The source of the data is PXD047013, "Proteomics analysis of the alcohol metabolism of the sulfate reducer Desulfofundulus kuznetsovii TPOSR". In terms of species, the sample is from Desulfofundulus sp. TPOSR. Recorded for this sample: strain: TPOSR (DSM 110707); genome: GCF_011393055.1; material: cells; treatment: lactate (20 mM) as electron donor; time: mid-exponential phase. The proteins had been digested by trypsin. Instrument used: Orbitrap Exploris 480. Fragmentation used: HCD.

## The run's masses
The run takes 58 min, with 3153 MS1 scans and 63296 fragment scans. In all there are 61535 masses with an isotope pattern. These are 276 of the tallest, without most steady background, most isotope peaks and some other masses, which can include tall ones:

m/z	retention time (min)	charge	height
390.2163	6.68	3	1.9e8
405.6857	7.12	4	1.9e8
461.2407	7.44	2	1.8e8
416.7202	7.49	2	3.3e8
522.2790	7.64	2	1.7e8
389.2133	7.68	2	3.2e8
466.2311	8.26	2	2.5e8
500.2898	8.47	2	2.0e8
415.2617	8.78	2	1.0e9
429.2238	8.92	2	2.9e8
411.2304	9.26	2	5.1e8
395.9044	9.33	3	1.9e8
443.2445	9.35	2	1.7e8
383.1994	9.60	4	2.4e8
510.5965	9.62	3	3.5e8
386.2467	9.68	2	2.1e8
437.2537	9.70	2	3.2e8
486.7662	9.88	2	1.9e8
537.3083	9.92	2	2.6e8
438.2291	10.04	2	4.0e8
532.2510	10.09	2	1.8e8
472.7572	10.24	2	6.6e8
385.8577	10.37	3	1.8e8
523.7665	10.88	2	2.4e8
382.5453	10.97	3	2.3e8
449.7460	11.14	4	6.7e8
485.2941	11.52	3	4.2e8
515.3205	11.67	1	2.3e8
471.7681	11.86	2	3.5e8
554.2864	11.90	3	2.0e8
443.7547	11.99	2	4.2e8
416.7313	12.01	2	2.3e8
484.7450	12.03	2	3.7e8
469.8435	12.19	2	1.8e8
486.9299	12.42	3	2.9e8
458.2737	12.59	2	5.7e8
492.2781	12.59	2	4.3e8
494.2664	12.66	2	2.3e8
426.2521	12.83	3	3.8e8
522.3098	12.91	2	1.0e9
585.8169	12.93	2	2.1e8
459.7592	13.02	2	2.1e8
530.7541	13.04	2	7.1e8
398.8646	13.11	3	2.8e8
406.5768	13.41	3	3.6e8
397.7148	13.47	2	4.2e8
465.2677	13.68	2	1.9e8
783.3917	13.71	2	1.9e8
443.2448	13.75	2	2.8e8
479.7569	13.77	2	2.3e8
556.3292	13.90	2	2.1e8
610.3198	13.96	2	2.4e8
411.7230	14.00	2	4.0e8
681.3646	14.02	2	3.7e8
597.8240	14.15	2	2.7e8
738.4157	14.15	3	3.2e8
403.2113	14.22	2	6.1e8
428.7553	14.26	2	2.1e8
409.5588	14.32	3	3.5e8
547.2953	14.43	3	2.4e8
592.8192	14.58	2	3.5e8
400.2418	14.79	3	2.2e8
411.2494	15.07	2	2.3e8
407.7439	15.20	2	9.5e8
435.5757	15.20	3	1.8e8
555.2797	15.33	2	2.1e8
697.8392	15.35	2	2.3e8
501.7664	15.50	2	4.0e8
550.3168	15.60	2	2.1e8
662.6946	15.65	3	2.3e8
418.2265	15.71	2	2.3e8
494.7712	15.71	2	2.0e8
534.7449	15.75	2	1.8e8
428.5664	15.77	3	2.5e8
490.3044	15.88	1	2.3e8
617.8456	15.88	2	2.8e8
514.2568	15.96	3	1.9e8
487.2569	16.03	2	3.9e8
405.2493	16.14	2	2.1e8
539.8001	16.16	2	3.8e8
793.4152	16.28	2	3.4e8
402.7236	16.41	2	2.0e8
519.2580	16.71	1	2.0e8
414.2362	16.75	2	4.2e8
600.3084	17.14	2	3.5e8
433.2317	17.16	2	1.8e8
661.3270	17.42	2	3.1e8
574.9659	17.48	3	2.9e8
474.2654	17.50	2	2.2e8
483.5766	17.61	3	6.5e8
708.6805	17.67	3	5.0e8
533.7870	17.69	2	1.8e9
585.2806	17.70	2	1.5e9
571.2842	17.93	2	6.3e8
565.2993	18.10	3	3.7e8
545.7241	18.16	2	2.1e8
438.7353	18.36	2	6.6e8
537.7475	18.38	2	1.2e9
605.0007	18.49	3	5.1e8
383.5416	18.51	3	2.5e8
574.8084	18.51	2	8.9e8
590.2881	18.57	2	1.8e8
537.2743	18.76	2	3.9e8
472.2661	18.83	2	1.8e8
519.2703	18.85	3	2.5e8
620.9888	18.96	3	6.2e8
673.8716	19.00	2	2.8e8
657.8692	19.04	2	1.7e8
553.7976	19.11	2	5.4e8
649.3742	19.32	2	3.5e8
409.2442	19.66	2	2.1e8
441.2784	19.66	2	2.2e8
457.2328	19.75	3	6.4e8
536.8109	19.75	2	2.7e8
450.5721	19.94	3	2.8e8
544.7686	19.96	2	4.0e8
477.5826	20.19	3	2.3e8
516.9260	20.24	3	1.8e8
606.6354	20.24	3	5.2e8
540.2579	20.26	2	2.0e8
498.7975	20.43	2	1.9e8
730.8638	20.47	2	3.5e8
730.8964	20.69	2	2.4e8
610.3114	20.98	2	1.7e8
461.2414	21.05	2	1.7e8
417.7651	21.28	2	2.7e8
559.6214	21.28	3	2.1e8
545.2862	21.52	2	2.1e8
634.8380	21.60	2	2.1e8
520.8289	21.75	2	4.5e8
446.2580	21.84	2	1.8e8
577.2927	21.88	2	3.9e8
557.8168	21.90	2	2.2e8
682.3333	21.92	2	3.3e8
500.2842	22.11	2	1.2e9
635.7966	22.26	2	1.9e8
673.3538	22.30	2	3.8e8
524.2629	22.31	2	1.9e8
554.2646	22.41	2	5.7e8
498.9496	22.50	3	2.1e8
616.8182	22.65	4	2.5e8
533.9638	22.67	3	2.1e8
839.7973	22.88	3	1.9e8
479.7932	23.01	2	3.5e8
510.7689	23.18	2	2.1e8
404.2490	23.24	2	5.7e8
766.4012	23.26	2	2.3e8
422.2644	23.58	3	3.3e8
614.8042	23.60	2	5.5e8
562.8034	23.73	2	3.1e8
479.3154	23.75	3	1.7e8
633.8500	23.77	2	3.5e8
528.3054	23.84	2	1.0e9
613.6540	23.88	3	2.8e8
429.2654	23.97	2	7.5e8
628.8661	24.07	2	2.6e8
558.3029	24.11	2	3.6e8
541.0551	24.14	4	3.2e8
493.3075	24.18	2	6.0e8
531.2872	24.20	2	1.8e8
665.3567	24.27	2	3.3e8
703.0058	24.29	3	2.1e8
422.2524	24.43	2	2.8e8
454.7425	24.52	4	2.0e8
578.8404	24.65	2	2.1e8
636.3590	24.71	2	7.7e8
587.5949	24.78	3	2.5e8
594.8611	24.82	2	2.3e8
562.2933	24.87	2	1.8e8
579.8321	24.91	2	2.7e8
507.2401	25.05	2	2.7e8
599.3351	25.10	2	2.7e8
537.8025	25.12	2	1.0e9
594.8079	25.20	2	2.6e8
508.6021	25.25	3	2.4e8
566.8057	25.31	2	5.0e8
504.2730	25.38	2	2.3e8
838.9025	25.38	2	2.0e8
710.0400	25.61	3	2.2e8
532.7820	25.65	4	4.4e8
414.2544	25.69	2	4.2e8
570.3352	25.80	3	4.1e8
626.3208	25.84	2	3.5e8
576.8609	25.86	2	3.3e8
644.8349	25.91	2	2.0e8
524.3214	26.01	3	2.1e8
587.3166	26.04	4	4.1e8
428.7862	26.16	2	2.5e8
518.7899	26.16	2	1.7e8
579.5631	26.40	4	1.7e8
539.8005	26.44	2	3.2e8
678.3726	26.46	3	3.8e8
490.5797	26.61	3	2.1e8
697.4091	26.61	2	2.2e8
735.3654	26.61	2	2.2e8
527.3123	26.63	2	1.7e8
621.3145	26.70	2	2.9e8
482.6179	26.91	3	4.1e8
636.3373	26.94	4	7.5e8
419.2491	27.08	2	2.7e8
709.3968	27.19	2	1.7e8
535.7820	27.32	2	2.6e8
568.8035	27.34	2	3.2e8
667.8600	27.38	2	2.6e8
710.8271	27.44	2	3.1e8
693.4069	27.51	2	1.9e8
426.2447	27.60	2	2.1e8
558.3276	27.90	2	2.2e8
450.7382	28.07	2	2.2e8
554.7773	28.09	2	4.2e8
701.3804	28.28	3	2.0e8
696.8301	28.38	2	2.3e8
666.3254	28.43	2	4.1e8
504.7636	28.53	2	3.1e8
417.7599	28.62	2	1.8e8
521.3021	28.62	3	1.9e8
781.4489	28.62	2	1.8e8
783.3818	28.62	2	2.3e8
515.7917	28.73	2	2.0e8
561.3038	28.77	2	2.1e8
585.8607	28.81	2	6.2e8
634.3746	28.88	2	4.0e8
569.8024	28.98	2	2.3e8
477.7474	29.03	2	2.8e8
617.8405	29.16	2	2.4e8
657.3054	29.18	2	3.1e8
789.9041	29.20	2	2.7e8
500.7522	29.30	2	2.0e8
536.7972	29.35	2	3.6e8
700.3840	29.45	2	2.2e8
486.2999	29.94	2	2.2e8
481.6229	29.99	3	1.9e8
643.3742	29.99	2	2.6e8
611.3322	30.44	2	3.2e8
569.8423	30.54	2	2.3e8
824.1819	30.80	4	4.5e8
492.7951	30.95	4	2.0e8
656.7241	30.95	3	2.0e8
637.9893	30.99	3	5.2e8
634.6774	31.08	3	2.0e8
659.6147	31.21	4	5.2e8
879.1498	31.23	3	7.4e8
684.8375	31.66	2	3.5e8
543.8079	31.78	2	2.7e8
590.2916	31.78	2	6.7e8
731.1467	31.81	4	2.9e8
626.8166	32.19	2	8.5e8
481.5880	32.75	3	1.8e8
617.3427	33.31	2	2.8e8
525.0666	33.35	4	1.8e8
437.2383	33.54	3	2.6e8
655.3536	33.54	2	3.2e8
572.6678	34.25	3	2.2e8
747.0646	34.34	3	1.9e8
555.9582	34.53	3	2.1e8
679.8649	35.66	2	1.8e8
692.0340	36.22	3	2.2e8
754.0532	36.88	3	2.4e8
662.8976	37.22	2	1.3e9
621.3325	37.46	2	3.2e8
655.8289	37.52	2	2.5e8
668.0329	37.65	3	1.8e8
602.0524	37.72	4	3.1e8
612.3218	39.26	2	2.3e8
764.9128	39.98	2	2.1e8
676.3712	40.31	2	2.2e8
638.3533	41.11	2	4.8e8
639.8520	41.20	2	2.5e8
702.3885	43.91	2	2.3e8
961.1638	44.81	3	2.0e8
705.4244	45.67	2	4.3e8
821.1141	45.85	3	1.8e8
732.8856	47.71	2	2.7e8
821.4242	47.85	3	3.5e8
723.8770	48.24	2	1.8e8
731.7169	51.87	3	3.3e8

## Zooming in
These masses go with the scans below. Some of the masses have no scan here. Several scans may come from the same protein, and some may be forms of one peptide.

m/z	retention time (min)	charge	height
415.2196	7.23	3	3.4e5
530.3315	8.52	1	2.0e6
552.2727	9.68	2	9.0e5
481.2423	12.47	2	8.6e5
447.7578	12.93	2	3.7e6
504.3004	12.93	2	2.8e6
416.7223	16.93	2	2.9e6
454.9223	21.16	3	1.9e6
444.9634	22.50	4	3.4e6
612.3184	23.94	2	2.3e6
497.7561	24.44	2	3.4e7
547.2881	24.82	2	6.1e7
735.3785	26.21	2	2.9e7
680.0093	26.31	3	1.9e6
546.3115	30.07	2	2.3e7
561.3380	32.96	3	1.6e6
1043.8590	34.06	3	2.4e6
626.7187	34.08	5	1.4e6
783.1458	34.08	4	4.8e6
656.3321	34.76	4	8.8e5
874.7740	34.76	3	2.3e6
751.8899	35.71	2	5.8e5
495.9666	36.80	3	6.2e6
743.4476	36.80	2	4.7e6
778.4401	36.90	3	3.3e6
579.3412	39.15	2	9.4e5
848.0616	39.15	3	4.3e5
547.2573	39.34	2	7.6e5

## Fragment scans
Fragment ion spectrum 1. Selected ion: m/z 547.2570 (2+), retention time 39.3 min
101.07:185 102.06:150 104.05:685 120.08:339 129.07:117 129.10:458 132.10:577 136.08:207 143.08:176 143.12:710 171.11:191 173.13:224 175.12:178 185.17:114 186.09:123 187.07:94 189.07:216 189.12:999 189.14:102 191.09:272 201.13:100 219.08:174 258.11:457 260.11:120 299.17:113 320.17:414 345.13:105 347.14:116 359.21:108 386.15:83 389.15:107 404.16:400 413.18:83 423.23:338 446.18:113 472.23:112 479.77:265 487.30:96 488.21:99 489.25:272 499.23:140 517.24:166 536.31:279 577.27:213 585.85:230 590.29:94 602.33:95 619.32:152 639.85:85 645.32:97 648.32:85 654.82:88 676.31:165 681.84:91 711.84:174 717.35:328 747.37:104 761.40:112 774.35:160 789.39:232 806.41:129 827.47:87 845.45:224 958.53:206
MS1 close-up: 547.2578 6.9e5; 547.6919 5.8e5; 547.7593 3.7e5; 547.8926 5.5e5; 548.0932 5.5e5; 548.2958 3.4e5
Matched peaks:
y(1) +L 132.10
y(2) +G 189.12
y(3) +M 320.17
y(6) +AGE 577.27
y(8) +GI 747.37
b(2) +SM 219.08
b(3) +Q 347.14
b(4) +G 404.16
b(5) +I 517.24
b(7) +AG 645.32
b(8) +E 774.35
y(2)-18 171.11
y(5)-18 488.21
b(4)-18 386.15
b(5)-18 499.23
a(2) 191.09
a(5) 489.25
int AGE 258.11
int QGI 299.17
int AGEM 389.15
imm. Q 101.07
imm. E 102.06
imm. M 104.05
Peptide candidates:
* SMQGIAGEMGL, 99%

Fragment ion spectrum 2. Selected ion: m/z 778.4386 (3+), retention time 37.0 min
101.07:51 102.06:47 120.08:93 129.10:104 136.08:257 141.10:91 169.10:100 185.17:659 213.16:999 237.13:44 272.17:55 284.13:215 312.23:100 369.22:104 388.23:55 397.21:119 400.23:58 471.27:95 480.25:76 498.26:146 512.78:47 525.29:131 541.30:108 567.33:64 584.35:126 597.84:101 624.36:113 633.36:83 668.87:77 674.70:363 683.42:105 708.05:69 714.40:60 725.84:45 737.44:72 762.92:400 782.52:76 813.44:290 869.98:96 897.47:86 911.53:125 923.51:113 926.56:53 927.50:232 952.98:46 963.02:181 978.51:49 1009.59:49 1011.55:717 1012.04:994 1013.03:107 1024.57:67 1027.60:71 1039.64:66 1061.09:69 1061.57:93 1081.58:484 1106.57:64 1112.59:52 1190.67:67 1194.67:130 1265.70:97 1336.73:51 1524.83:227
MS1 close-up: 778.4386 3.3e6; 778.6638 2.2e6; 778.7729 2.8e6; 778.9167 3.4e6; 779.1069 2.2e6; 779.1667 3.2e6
Matched peaks: -
Peptide candidates: unidentified

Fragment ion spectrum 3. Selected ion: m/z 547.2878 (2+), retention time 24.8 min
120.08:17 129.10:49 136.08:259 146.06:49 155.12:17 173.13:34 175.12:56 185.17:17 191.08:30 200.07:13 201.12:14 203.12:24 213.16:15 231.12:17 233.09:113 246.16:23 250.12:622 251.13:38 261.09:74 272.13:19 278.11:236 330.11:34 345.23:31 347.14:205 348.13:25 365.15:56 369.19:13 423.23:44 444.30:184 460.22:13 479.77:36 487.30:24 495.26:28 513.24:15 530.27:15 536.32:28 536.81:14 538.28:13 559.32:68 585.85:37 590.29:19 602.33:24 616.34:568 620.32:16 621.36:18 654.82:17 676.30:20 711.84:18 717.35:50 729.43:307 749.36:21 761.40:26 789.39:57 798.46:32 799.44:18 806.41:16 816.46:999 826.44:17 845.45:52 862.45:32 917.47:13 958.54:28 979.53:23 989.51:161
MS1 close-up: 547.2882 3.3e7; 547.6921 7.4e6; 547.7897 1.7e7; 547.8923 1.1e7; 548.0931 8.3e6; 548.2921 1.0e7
Matched peaks:
y(1) +R 175.12
y(2) +A 246.16
y(3) +V 345.23
y(4) +V 444.30
y(5) +D 559.32
y(6) +G 616.34
y(7) +I 729.43
y(8) +S 816.46
y(9) +Y 979.53
b(2) +NY 278.11
b(3) +S 365.15
b(7) 749.36
y(8)-18 798.46
y(8)-17 799.44
b(2)-17 261.09
b(3)-18 347.14
b(4)-18 460.22
a(2) 250.12
p-18^2 538.28
int SI-28 173.13
int SI 201.12
int GDV 272.13
imm. Y 136.08
Peptide candidates:
* NYSIGDVVAR, 99%
Further peaks fit a co-eluting peptide: RPDGSYIKFDENAAVIIKDDKSPR (5+), giving b(3) 369.19, y(4) 487.30, b(5) 513.24, y(5) 602.33, b(7) 789.39, y(7) 845.45, y(8) 958.54

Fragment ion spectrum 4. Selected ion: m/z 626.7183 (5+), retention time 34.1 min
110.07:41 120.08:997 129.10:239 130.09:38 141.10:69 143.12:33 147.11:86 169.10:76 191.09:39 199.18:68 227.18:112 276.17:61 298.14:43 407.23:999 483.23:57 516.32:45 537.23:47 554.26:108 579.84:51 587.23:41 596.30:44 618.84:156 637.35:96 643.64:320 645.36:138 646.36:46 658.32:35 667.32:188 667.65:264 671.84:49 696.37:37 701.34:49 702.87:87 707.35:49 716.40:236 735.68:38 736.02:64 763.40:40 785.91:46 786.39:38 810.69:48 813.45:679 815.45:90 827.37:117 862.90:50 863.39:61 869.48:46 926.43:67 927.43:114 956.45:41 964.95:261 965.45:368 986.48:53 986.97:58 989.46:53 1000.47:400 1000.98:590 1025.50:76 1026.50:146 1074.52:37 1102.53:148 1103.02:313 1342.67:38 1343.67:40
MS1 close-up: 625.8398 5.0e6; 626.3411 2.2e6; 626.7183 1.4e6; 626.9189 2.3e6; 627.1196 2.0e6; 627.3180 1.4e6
Matched peaks:
y(1) +K 147.11
y(5) 516.32
y(6) +E 645.36
y(7) +A 716.40
y(8) +P 813.45
y(8)^2 407.23
b(2) +FK 276.17
b(11) 1342.67
b(11)^2 671.84
b(16)^2 964.95
b(16)^3 643.64
b(17)^2 +A 1000.47
b(17)^3 667.32
y(1)-18 129.10
y(1)-17 130.09
b(9)-18 1074.52
int PA-28 141.10
int PA 169.10
int PAE 298.14
int PAENAA 554.26
int PMGWD 587.23
imm. H 110.07
imm. F 120.08
b(16)^2 M+1 965.45
b(17)^2 M+1 1000.98
b(11) M+1 1343.67
Peptide candidates:
* FKTMQGYHVLHPMGWDAFGLPAENAAIK, 90%

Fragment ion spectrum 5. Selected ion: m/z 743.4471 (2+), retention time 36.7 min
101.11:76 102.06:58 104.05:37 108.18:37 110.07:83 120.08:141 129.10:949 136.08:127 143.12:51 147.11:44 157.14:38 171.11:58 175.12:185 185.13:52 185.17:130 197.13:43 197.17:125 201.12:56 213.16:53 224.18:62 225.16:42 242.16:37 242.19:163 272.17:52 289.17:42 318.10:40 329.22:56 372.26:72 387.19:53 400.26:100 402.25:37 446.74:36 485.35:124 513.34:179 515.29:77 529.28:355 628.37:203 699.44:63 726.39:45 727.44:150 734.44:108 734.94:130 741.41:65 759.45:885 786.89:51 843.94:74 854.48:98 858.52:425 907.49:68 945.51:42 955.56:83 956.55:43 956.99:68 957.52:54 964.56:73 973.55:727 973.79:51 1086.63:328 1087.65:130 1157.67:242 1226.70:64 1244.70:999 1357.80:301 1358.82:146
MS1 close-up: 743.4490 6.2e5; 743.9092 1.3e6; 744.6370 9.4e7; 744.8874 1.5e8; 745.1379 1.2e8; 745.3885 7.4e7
Matched peaks:
y(1) +R 175.12
y(2) +N 289.17
y(6) 759.45
y(7) +V 858.52
y(8) +D 973.55
y(9) +I 1086.63
y(10) +A 1157.67
y(11) +S 1244.70
y(12) +L 1357.80
b(2) +KL 242.19
b(3) +S 329.22
b(4) +A 400.26
b(5) +I 513.34
b(6) +D 628.37
b(7) +V 727.44
y(11)-18 1226.70
b(2)-18 224.18
b(2)-17 225.16
a(1) 101.11
a(4) 372.26
a(5) 485.35
a(7) 699.44
p-18^2 734.44
p-17^2 734.94
int AI-28 157.14
int AI 185.13
int VP 197.13
int LS 201.12
int SAID 387.19
imm. F 120.08
Peptide candidates:
* KLSAIDVPFLLNR, 99%

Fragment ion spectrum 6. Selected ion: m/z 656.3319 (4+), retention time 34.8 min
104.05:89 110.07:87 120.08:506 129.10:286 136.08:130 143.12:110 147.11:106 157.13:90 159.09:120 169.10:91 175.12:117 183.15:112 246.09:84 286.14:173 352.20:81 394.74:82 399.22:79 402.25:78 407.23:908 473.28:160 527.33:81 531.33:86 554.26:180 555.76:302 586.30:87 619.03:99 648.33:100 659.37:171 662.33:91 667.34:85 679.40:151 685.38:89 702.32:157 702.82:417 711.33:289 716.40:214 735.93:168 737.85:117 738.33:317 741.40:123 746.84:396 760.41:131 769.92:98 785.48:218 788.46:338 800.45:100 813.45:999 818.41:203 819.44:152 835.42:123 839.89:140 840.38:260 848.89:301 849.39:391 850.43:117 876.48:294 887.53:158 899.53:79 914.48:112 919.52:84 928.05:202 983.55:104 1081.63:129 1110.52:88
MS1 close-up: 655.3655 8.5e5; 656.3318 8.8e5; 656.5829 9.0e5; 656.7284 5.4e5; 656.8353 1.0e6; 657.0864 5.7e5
Compared with scan 4, the neutral mass is about 507.26 Da lighter. The peaks in common include scan 4's y(1), y(7), y(8) and y(8)^2. Shifted by that mass, divided by the ion's charge: that scan's b(11) to 835.42 (b(7) here), b(16)^2 to 711.33 (b(12)^2 here), b(17)^2 to 746.84 (b(13)^2 here).
Matched peaks:
y(1) +K 147.11
y(7) 716.40
y(8) +P 813.45
y(8)^2 407.23
y(10) +GL 983.55
b(7) 835.42
b(12)^2 711.33
b(13)^2 +A 746.84
b(15)^2 +FG 848.89
y(1)-18 129.10
b(12)-18^2 702.32
b(12)-17^2 702.82
b(13)-18^2 737.85
b(13)-17^2 738.33
b(15)-18^2 839.89
b(15)-17^2 840.38
int PA 169.10
imm. M 104.05
imm. H 110.07
imm. F 120.08
imm. Y 136.08
imm. W 159.09
b(15)^2 M+1 849.39
Peptide candidates:
* QGYHVLHPMGWDAFGLPAENAAIK, 90%

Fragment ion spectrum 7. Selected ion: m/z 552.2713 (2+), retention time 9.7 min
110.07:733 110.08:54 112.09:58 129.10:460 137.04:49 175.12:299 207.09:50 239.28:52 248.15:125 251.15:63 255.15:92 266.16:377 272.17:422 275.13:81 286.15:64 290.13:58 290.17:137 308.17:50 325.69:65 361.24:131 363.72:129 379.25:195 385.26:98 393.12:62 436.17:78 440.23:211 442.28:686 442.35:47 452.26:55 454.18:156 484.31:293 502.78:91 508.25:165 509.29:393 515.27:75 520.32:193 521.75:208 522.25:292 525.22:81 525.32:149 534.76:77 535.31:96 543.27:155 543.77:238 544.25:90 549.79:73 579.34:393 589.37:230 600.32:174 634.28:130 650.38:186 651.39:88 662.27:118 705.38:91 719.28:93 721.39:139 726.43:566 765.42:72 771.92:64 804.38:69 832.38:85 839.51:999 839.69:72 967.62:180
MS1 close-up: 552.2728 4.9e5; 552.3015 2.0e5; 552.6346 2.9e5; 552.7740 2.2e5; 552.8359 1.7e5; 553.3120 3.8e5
Matched peaks:
y(1) +R 175.12
y(2) +P 272.17
y(3) +L 385.26
y(4) +G 442.28
y(5) +H 579.34
y(5)^2 290.17
y(6) +A 650.38
y(6)^2 325.69
y(7) +D 765.42
y(8)^2 +N 440.23
b(4) 454.18
b(6) +AH 662.27
b(7) +G 719.28
b(8) +L 832.38
y(2)-17 255.15
y(9)-17^2 508.25
b(2)-18 207.09
b(4)-18 436.17
a(8) 804.38
p-18^2 543.27
int HGL 308.17
imm. H 110.07
imm. R-17 112.09
Peptide candidates:
* AH[Oxidation]NDAHGLPR, 75%

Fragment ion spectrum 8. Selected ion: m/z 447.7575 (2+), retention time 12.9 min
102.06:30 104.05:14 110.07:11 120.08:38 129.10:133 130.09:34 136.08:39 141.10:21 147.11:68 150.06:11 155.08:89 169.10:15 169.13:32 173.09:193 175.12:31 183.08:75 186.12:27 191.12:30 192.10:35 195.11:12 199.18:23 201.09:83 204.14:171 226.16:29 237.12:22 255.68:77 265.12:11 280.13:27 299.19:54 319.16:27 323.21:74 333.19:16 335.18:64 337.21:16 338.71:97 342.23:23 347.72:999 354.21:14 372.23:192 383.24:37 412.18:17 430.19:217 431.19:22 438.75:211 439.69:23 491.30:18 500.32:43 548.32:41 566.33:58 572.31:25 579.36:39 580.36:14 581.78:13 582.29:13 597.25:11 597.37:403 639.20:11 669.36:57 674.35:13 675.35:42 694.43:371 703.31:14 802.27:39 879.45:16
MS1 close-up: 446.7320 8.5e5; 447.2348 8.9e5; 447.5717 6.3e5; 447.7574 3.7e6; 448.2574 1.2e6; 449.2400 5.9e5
Matched peaks:
y(1) +K 147.11
y(2) +G 204.14
y(4) +PA 372.23
y(5) +K 500.32
y(6) +P 597.37
y(6)^2 299.19
y(7) +P 694.43
y(7)^2 347.72
y(8)^2 +A 383.24
b(2) +EA 201.09
y(1)-18 129.10
y(1)-17 130.09
y(2)-18 186.12
y(4)-18 354.21
b(2)-18 183.08
b(3)-18 280.13
b(7)-17 674.35
a(1) 102.06
a(2) 173.09
p-18^2 438.75
int AP-28 141.10
int AP 169.10
int PP 195.11
int PK 226.16
int PPK 323.21
int PPKPA 491.30
int PPKPAG 548.32
Peptide candidates:
* EAPPKPAGK, 99%

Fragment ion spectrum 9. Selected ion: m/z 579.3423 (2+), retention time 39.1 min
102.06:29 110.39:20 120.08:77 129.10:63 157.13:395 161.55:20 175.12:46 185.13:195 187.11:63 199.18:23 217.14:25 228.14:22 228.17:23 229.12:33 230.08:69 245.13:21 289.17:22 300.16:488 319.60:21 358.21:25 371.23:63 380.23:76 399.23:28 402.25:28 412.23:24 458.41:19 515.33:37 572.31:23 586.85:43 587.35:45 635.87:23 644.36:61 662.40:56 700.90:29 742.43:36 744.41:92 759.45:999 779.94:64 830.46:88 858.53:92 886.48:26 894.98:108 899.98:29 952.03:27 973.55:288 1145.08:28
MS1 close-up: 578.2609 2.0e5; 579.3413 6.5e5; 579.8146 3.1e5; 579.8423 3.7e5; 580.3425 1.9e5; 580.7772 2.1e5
Against scan 5, the neutral mass is about 328.21 Da lighter. Shared peaks include that scan's y(1), y(2), y(6), y(7) and y(8). Moved by the same mass: that scan's b(5) to 185.13 (b(2) here), b(6) to 300.16 (b(3) here), b(7) to 399.23 (b(4) here).
Matched peaks:
y(1) +R 175.12
y(2) +N 289.17
y(3) +L 402.25
y(4) +L 515.33
y(5) +F 662.40
y(6) +P 759.45
y(6)^2 380.23
y(7) +V 858.53
y(8) +D 973.55
b(2) +AI 185.13
b(3) +D 300.16
b(4) +V 399.23
y(6)-17 742.43
a(2) 157.13
a(4) 371.23
int PF-28 217.14
int LN 228.14
int ID 229.12
int PF 245.13
int PFL 358.21
imm. F 120.08
Peptide candidates:
* AIDVPFLLNR, 99%

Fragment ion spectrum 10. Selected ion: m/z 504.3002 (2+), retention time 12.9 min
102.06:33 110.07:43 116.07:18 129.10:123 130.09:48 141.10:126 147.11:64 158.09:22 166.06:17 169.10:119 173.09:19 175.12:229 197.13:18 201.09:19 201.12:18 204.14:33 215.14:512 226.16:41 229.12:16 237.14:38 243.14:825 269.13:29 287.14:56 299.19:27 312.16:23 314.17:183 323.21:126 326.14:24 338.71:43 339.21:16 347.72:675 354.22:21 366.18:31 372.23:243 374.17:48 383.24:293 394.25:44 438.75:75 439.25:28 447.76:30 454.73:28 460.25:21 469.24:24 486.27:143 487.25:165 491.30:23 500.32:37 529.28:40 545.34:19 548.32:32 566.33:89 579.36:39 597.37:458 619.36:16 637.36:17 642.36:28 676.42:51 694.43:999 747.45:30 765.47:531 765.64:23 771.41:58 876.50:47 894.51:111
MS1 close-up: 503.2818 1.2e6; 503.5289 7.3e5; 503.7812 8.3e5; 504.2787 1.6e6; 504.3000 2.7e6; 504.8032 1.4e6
Relative to scan 8, the neutral mass is about 113.09 Da heavier. The two peak together, so the shorter may have broken off the longer in the ion source. The peaks in common include that scan's y(2), y(4), y(5), y(6), y(6)^2, y(7), y(7)^2 and y(8)^2. Moved by the same mass: scan 8's b(2) to 314.17 (b(3) here).
Matched peaks:
y(1) +K 147.11
y(2) +G 204.14
y(4) +PA 372.23
y(5) +K 500.32
y(6) +P 597.37
y(6)^2 299.19
y(7) +P 694.43
y(7)^2 347.72
y(8) +A 765.47
y(8)^2 383.24
y(9) +E 894.51
y(9)^2 447.76
b(2) +LE 243.14
b(3) +A 314.17
y(1)-18 129.10
y(1)-17 130.09
y(4)-18 354.22
y(9)-18 876.50
y(9)-18^2 438.75
y(9)-17^2 439.25
a(2) 215.14
int AP-28 141.10
int AP 169.10
int EA-28 173.09
int EA 201.09
int PK 226.16
int PPK 323.21
int APPK 394.25
int PPKPAG 548.32
imm. E 102.06
Peptide candidates:
* LEAPPKPAGK, 99%

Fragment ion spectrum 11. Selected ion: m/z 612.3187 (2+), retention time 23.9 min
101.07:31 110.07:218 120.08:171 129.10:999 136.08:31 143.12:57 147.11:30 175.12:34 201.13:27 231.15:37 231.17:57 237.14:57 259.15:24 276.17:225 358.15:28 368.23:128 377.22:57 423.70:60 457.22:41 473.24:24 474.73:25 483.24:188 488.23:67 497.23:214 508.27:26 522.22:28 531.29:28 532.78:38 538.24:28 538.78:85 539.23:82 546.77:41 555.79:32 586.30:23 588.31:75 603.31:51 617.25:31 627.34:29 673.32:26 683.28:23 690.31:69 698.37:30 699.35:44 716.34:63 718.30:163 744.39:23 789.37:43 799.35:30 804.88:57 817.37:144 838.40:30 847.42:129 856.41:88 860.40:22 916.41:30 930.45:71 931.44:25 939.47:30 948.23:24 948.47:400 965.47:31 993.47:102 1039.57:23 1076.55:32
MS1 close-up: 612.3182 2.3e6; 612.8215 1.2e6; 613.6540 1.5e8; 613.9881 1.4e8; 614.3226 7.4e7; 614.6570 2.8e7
Matched peaks:
y(2) +VL 231.17
y(3) +H 368.23
y(4) +Y 531.29
y(5) +G 588.31
y(7) +MQ 847.42
y(8) +T 948.47
y(8)^2 474.73
y(9) +K 1076.55
y(9)^2 538.78
b(2) +FK 276.17
b(3) +T 377.22
b(4) +M 508.27
b(7) +QGY 856.41
b(8) +H 993.47
b(8)^2 497.23
b(9)^2 +V 546.77
y(6)-17 699.35
y(8)-18 930.45
y(8)-17 931.44
b(2)-17 259.15
b(7)-18 838.40
b(8)-18^2 488.23
a(8) 965.47
p-18^2 603.31
int HV 237.14
int GYH 358.15
int GYHV 457.22
imm. Q 101.07
imm. H 110.07
imm. F 120.08
imm. Y 136.08
Peptide candidates:
* FKTMQGYHVL, 99%

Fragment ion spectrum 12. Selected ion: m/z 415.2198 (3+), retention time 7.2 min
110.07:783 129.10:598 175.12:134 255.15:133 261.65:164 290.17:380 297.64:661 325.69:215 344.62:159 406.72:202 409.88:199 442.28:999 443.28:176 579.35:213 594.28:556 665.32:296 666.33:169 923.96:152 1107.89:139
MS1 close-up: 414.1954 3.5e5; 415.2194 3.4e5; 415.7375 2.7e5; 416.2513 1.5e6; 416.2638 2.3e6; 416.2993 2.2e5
Matched peaks:
y(1) +R 175.12
y(4) +GLP 442.28
y(5)^2 +H 290.17
y(6)^2 +A 325.69
b(5) 594.28
b(5)^2 297.64
b(6) +A 665.32
y(2)-17 255.15
imm. H 110.07
Peptide candidates:
* RAHNDAHGLPR, 90%

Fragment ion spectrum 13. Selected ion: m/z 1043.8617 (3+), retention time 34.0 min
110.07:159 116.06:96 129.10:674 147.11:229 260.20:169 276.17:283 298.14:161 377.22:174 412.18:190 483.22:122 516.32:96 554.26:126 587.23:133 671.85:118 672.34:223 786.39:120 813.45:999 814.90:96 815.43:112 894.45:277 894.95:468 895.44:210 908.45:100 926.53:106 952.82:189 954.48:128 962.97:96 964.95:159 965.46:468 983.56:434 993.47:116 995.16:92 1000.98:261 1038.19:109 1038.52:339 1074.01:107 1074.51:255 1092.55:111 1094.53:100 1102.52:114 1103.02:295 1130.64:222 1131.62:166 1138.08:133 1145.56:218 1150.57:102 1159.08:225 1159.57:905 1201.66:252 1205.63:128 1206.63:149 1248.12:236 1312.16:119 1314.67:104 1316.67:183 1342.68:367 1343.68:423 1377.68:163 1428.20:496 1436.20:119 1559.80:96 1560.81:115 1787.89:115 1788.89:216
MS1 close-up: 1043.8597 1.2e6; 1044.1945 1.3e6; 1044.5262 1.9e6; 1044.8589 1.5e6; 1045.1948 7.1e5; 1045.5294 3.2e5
Same neutral mass as scan 4, in a different charge state and at about the same time. Recurring here: scan 4's b(2), b(11), b(11)^2, b(16)^2, y(1), y(5) and y(8).
Matched peaks:
y(1) +K 147.11
y(2) +I 260.20
y(5) +NAA 516.32
y(8) +PAE 813.45
y(9) +L 926.53
y(10) +G 983.56
y(11) +F 1130.64
y(12) +A 1201.66
y(15) +GWD 1559.80
y(17) +PM 1787.89
y(17)^2 894.45
y(18)^2 +H 962.97
b(2) +FK 276.17
b(3) +T 377.22
b(8) 993.47
b(9) +V 1092.55
b(10) +L 1205.63
b(11) +H 1342.68
b(11)^2 671.85
b(16)^2 964.95
b(18)^2 +AF 1074.01
b(19)^2 +G 1102.52
b(20)^2 +L 1159.08
y(1)-18 129.10
y(18)-17^2 954.48
b(9)-18 1074.51
p-17^3 1038.19
int PAE 298.14
int PAEN 412.18
int PAENA 483.22
int PAENAA 554.26
int PMGWD 587.23
imm. H 110.07
y(17)^2 M+1 894.95
p-17^3 M+1 1038.52
b(19)^2 M+1 1103.02
b(10) M+1 1206.63
b(11) M+1 1343.68
y(15) M+1 1560.81
y(17) M+1 1788.89
Peptide candidates:
* FKTMQGYHVLHPMGWDAFGLPAENAAIK, 99%

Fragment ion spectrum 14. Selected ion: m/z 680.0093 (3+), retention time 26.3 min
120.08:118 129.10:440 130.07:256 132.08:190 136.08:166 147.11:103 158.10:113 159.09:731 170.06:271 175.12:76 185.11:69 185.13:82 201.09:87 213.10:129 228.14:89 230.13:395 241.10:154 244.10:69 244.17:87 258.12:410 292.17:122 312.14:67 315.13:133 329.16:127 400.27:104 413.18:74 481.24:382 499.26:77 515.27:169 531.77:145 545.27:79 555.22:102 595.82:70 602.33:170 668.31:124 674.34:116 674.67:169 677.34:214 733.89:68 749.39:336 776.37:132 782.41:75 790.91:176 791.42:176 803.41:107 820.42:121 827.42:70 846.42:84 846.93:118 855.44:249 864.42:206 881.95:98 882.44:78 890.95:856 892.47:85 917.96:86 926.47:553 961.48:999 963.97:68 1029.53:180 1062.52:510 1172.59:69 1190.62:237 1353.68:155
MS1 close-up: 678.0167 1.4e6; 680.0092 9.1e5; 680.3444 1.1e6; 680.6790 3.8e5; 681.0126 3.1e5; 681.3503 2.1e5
Matched peaks:
y(1) +K 147.11
y(2) +P 244.17
y(3) +R 400.27
y(5) +SD 602.33
y(6) +F 749.39
y(7) +D 864.42
y(8) +P 961.48
y(8)^2 481.24
y(9) +T 1062.52
y(9)^2 531.77
y(10) +K 1190.62
y(11) +Y 1353.68
y(11)^2 677.34
y(12)^2 +L 733.89
y(13)^2 +N 790.91
y(14)^2 +E 855.44
y(15)^2 +A 890.95
y(16)^2 +A 926.47
b(2) +WA 258.12
b(3) +A 329.16
y(1)-18 129.10
y(14)-17^2 846.93
y(15)-18^2 881.95
y(15)-17^2 882.44
y(16)-17^2 917.96
b(5)-17 555.22
b(6)-17 668.31
a(2) 230.13
p-17^3 674.34
int AE 201.09
int NL 228.14
int EN 244.10
int YK 292.17
int AEN 315.13
imm. F 120.08
imm. Y 136.08
imm. W 159.09
p-17^3 M+1 674.67
Peptide candidates:
* WAAENLYKTPDFSDRPK, 99%

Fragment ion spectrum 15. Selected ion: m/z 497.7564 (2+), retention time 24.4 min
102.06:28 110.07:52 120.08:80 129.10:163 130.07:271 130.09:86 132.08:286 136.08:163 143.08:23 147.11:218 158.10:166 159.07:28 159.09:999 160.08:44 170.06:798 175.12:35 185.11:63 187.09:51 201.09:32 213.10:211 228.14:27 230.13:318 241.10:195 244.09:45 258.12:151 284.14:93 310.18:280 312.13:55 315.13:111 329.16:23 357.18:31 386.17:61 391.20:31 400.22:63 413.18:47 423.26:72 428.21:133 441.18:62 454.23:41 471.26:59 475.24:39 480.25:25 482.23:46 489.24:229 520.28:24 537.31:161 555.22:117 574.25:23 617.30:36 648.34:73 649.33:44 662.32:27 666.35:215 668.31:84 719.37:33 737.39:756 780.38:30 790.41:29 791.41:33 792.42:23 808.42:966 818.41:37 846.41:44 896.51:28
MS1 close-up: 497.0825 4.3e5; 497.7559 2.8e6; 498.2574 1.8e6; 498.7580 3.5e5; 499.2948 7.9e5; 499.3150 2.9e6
Compared with scan 14, this peptide measures about 1043.51 Da lighter. Recurring here: that scan's b(2), b(3) and y(1). Shifted by that mass: scan 14's y(11) to 310.18 (y(2) here).
Matched peaks:
y(1) +K 147.11
y(2) +Y 310.18
y(3) +L 423.26
y(4) +N 537.31
y(5) +E 666.35
y(6) +A 737.39
y(7) +A 808.42
b(2) +WA 258.12
b(3) +A 329.16
y(1)-18 129.10
y(1)-17 130.09
y(4)-17 520.28
y(5)-18 648.34
y(6)-18 719.37
y(7)-18 790.41
b(5)-17 555.22
b(6)-17 668.31
a(2) 230.13
p-17^2 489.24
int AA 143.08
int AE 201.09
int NL 228.14
int EN 244.09
int AEN 315.13
int ENL 357.18
int AAEN 386.17
int AENL 428.21
imm. E 102.06
imm. Y 136.08
imm. W 159.09
Peptide candidates:
* WAAENLYK, 99%

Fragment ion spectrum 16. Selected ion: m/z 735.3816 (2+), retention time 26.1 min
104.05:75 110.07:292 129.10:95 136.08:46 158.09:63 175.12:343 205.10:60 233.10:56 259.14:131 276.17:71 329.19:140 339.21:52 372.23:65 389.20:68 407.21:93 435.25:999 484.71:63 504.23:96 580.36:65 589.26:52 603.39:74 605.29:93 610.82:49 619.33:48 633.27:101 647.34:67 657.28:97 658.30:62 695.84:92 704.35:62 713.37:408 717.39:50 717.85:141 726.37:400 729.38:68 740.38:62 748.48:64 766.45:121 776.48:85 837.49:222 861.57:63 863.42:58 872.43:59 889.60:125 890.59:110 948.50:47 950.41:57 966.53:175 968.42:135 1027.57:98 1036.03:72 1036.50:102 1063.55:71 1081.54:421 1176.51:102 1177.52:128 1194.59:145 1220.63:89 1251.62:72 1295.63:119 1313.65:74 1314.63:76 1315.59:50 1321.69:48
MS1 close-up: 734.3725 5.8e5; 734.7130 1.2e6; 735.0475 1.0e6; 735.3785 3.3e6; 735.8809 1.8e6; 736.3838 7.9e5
Matched peaks: -
Peptide candidates: no confident match

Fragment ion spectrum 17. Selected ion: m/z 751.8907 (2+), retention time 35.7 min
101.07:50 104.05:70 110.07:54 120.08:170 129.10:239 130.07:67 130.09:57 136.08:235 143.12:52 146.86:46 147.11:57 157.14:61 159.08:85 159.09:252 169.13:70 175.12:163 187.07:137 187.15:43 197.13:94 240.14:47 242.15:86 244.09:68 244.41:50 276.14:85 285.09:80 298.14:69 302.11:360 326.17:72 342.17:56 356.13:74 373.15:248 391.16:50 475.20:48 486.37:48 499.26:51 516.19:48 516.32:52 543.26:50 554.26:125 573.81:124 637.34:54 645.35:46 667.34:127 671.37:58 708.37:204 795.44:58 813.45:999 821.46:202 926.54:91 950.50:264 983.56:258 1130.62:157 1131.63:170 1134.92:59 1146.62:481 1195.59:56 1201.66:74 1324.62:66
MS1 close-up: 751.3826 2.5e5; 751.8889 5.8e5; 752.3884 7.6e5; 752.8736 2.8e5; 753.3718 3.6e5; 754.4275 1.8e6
Against scan 6, this peptide measures about 1119.53 Da lighter. Shared peaks include that scan's y(1), y(8) and y(10).
Matched peaks:
y(1) +K 147.11
y(5) 516.32
y(6) +E 645.35
y(8) +PA 813.45
y(9) +L 926.54
y(10) +G 983.56
y(11) +F 1130.62
y(12) +A 1201.66
b(2) +WD 302.11
b(3) +A 373.15
y(1)-18 129.10
y(1)-17 130.09
y(8)-18 795.44
int AFG 276.14
int PAE 298.14
int DAFG 391.16
int PAENAA 554.26
imm. F 120.08
imm. W 159.09
y(11) M+1 1131.63
Peptide candidates:
* WDAFGLPAENAAIK, 99%

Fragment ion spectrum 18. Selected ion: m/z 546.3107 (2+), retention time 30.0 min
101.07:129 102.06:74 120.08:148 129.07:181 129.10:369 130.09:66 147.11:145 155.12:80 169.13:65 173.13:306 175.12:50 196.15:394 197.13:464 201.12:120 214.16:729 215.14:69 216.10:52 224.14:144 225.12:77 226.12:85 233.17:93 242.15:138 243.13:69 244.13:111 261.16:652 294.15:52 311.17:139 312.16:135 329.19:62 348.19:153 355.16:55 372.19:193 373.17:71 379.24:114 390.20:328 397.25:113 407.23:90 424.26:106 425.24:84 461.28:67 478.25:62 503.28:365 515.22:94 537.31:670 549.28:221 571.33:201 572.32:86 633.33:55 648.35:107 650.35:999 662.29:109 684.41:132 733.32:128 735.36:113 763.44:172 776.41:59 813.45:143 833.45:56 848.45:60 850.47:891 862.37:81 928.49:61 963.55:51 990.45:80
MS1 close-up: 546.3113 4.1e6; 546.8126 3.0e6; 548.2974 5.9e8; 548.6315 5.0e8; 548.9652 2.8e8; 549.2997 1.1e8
Matched peaks:
y(1) +K 147.11
y(2) +N 261.16
y(3) +E 390.20
y(4) +L 503.28
y(5) +F 650.35
y(6) +I 763.44
y(7) +S 850.47
y(8) +I 963.55
b(2) +QI 242.15
b(3) +S 329.19
y(1)-18 129.10
y(1)-17 130.09
y(2)-17 244.13
y(3)-18 372.19
y(3)-17 373.17
y(5)-17 633.33
y(7)-17 833.45
b(2)-18 224.14
b(2)-17 225.12
b(3)-18 311.17
b(3)-17 312.16
b(4)-18 424.26
b(4)-17 425.24
b(5)-18 571.33
b(5)-17 572.32
b(6)-18 684.41
b(7)-18 813.45
b(8)-17 928.49
a(1) 101.07
a(2) 214.16
p-18^2 537.31
int IS-28 173.13
int IS 201.12
int LE 243.13
int SIF 348.19
int ISIF 461.28
imm. E 102.06
imm. F 120.08
Peptide candidates:
* QISIFLENK, 99%

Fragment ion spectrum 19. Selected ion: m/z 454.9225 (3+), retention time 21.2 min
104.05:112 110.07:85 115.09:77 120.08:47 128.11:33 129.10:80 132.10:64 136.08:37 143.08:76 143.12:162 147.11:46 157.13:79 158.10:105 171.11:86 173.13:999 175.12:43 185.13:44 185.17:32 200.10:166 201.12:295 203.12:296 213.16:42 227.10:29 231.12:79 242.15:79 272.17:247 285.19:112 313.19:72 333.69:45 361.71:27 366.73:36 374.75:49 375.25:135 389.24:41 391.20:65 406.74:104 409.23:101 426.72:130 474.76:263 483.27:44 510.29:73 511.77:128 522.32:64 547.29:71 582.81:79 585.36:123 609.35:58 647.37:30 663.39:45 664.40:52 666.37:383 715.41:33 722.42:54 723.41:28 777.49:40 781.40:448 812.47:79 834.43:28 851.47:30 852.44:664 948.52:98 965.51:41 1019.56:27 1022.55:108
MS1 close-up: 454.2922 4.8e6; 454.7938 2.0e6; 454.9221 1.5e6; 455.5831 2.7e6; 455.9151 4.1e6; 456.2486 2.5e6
Matched peaks:
y(1) +K 147.11
y(5) 585.36
y(6) +H 722.42
y(6)^2 361.71
y(7) +E 851.47
y(8) +P 948.52
y(8)^2 474.76
y(9) +A 1019.56
y(9)^2 510.29
b(2) +MV 231.12
y(1)-18 129.10
a(2) 203.12
imm. M 104.05
imm. H 110.07
Peptide candidates:
* MVLAPEHPLVEK, 95%

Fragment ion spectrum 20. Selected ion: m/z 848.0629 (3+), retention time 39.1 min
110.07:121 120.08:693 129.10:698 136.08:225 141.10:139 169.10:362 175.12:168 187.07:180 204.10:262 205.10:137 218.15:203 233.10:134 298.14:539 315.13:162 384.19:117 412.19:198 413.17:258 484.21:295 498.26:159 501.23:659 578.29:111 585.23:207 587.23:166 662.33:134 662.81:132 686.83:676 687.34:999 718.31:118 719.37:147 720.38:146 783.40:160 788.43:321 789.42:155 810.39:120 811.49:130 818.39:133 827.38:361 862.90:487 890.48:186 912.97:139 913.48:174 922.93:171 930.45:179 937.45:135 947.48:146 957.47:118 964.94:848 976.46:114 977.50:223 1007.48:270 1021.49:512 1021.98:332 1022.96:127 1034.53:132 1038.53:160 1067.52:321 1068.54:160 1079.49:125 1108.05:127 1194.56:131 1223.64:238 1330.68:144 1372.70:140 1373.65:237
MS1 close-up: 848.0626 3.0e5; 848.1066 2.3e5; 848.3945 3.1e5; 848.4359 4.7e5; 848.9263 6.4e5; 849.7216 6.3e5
Matched peaks:
y(2) +NA 204.10
y(5) +PAE 501.23
y(8) +FGL 818.39
b(2) +TM 233.10
b(6) 718.31
b(8) +VL 930.45
b(9) +H 1067.52
b(14)^2 827.38
b(15)^2 +A 862.90
b(17)^2 +FG 964.94
b(18)^2 +L 1021.49
y(2)-17 187.07
y(3)-18 315.13
y(5)-17 484.21
a(2) 205.10
int PAE 298.14
int PAEN 412.19
int PMGWD 587.23
imm. H 110.07
imm. F 120.08
imm. Y 136.08
Peptide candidates:
* TMQGYHVLHPMGWDAFGLPAENA, 90%

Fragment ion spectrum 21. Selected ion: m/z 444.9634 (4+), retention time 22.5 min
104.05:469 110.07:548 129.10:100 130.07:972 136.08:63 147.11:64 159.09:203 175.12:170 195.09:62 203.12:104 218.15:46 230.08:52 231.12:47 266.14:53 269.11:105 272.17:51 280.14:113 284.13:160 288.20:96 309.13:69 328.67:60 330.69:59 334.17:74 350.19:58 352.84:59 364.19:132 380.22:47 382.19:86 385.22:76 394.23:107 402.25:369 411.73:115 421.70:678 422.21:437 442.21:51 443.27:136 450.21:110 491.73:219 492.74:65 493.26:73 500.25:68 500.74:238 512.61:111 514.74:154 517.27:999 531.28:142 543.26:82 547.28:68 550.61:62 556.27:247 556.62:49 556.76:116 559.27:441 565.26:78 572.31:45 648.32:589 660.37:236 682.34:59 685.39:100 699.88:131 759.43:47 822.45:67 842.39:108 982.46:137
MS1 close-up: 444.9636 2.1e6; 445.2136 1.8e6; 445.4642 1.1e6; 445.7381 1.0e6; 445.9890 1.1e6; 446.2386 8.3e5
Matched peaks: -
Peptide candidates: no confident match

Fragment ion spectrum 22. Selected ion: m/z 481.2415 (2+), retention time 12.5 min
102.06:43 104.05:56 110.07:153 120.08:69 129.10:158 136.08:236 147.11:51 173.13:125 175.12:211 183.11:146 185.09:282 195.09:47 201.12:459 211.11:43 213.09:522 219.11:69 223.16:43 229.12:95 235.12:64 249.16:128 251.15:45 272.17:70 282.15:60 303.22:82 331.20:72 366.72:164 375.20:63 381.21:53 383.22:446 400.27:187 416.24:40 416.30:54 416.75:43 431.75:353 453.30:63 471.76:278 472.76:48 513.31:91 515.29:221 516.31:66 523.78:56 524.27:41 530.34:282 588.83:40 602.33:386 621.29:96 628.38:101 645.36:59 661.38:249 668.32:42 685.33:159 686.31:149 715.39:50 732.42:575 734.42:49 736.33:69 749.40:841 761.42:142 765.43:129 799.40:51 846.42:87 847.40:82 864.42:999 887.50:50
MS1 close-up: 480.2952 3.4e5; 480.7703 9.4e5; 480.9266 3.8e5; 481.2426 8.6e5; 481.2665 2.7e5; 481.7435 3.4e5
Compared with scan 14, the neutral mass is about 1076.54 Da lighter. The peaks in common include scan 14's y(1), y(3), y(5), y(6) and y(7).
Matched peaks:
y(1) +K 147.11
y(3) +RP 400.27
y(4) +D 515.29
y(5) +S 602.33
y(6) +F 749.40
y(6)^2 375.20
y(7) +D 864.42
b(2) +PD 213.09
y(1)-18 129.10
y(7)-18 846.42
y(7)-17 847.40
a(2) 185.09
imm. F 120.08
Peptide candidates:
* PDFSDRPK, 99%

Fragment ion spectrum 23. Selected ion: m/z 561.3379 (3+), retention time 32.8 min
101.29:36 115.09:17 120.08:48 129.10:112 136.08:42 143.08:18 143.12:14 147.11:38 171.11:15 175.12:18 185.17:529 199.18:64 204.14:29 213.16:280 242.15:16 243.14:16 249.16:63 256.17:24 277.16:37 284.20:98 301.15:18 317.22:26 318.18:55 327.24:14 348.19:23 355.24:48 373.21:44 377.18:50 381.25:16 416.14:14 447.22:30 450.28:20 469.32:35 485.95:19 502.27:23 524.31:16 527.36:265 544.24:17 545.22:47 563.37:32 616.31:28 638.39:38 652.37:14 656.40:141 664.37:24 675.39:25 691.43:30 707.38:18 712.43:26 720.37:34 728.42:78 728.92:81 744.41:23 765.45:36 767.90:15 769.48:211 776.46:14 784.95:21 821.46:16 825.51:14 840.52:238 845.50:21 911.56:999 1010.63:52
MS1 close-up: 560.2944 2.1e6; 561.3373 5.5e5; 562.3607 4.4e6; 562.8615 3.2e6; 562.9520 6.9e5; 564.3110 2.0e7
Matched peaks:
y(1) +K 147.11
y(3) +PE 373.21
y(5) +GW 616.31
y(6) +K 744.41
y(11)^2 664.37
y(12)^2 +K 728.42
y(12)^3 485.95
y(13)^2 +L 784.95
b(6) 712.43
b(7) +L 825.51
y(1)-18 129.10
a(2) 199.18
y(12)^2 M+1 728.92
Peptide candidates:
* LLKDLELLKGWPEK, 90%

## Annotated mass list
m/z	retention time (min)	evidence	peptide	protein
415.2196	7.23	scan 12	RAHNDAHGLPR	HD/PDEase domain-containing protein (A0A1M6C5E8)
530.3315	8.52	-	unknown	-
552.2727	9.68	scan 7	AH[Oxidation]NDAHGLPR (uncertain)	HD/PDEase domain-containing protein (A0A1M6C5E8), if the peptide is right
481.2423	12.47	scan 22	PDFSDRPK	leuS
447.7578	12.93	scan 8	EAPPKPAGK	leuS
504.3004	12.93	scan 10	LEAPPKPAGK	leuS
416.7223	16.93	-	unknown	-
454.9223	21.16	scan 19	MVLAPEHPLVEK	leuS
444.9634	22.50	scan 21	unknown	-
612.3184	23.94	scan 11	FKTMQGYHVL	leuS
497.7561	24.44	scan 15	WAAENLYK	leuS
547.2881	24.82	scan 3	NYSIGDVVAR	leuS
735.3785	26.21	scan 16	unknown	-
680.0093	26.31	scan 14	WAAENLYKTPDFSDRPK	leuS
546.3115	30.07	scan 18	QISIFLENK	Uncharacterized conserved protein, contains tandem ACT domains (A0A1M6KRE1)
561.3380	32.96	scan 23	LLKDLELLKGWPEK	leuS
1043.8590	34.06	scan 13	FKTMQGYHVLHPMGWDAFGLPAENAAIK	leuS
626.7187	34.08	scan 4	FKTMQGYHVLHPMGWDAFGLPAENAAIK	leuS
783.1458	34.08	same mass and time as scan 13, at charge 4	FKTMQGYHVLHPMGWDAFGLPAENAAIK	leuS
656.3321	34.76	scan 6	QGYHVLHPMGWDAFGLPAENAAIK	leuS
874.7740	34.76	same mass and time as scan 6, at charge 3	QGYHVLHPMGWDAFGLPAENAAIK	leuS
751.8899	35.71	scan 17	WDAFGLPAENAAIK	leuS
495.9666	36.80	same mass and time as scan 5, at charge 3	KLSAIDVPFLLNR	HD/PDEase domain-containing protein (A0A1M6C5E8)
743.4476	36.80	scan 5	KLSAIDVPFLLNR	HD/PDEase domain-containing protein (A0A1M6C5E8)
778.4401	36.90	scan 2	unknown	-
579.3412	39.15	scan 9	AIDVPFLLNR	HD/PDEase domain-containing protein (A0A1M6C5E8)
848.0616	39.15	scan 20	TMQGYHVLHPMGWDAFGLPAENA	leuS
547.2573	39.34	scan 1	SMQGIAGEMGL	HD/PDEase domain-containing protein (A0A1M6C5E8)

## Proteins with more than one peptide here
- Scans 1, 5, 9 and 12: 4 peptides of HD/PDEase domain-containing protein (SAMN02745219_00602, A0A1M6C5E8, Desulfofundulus thermosubterraneus). These scans cover residues 87-97, 126-138 and 173-183 of its 183 residues. Scan 7 may belong here too.
- Scans 3, 4, 6, 8, 10, 11, 13, 14, 15, 17, 19, 20, 22 and 23: 13 peptides of Leucine--tRNA ligase (leuS, A0A1M6FH36, Desulfofundulus thermosubterraneus). These scans cover residues 67-83, 104-141, 252-265, 309-320 and 698-707 of its 876 residues.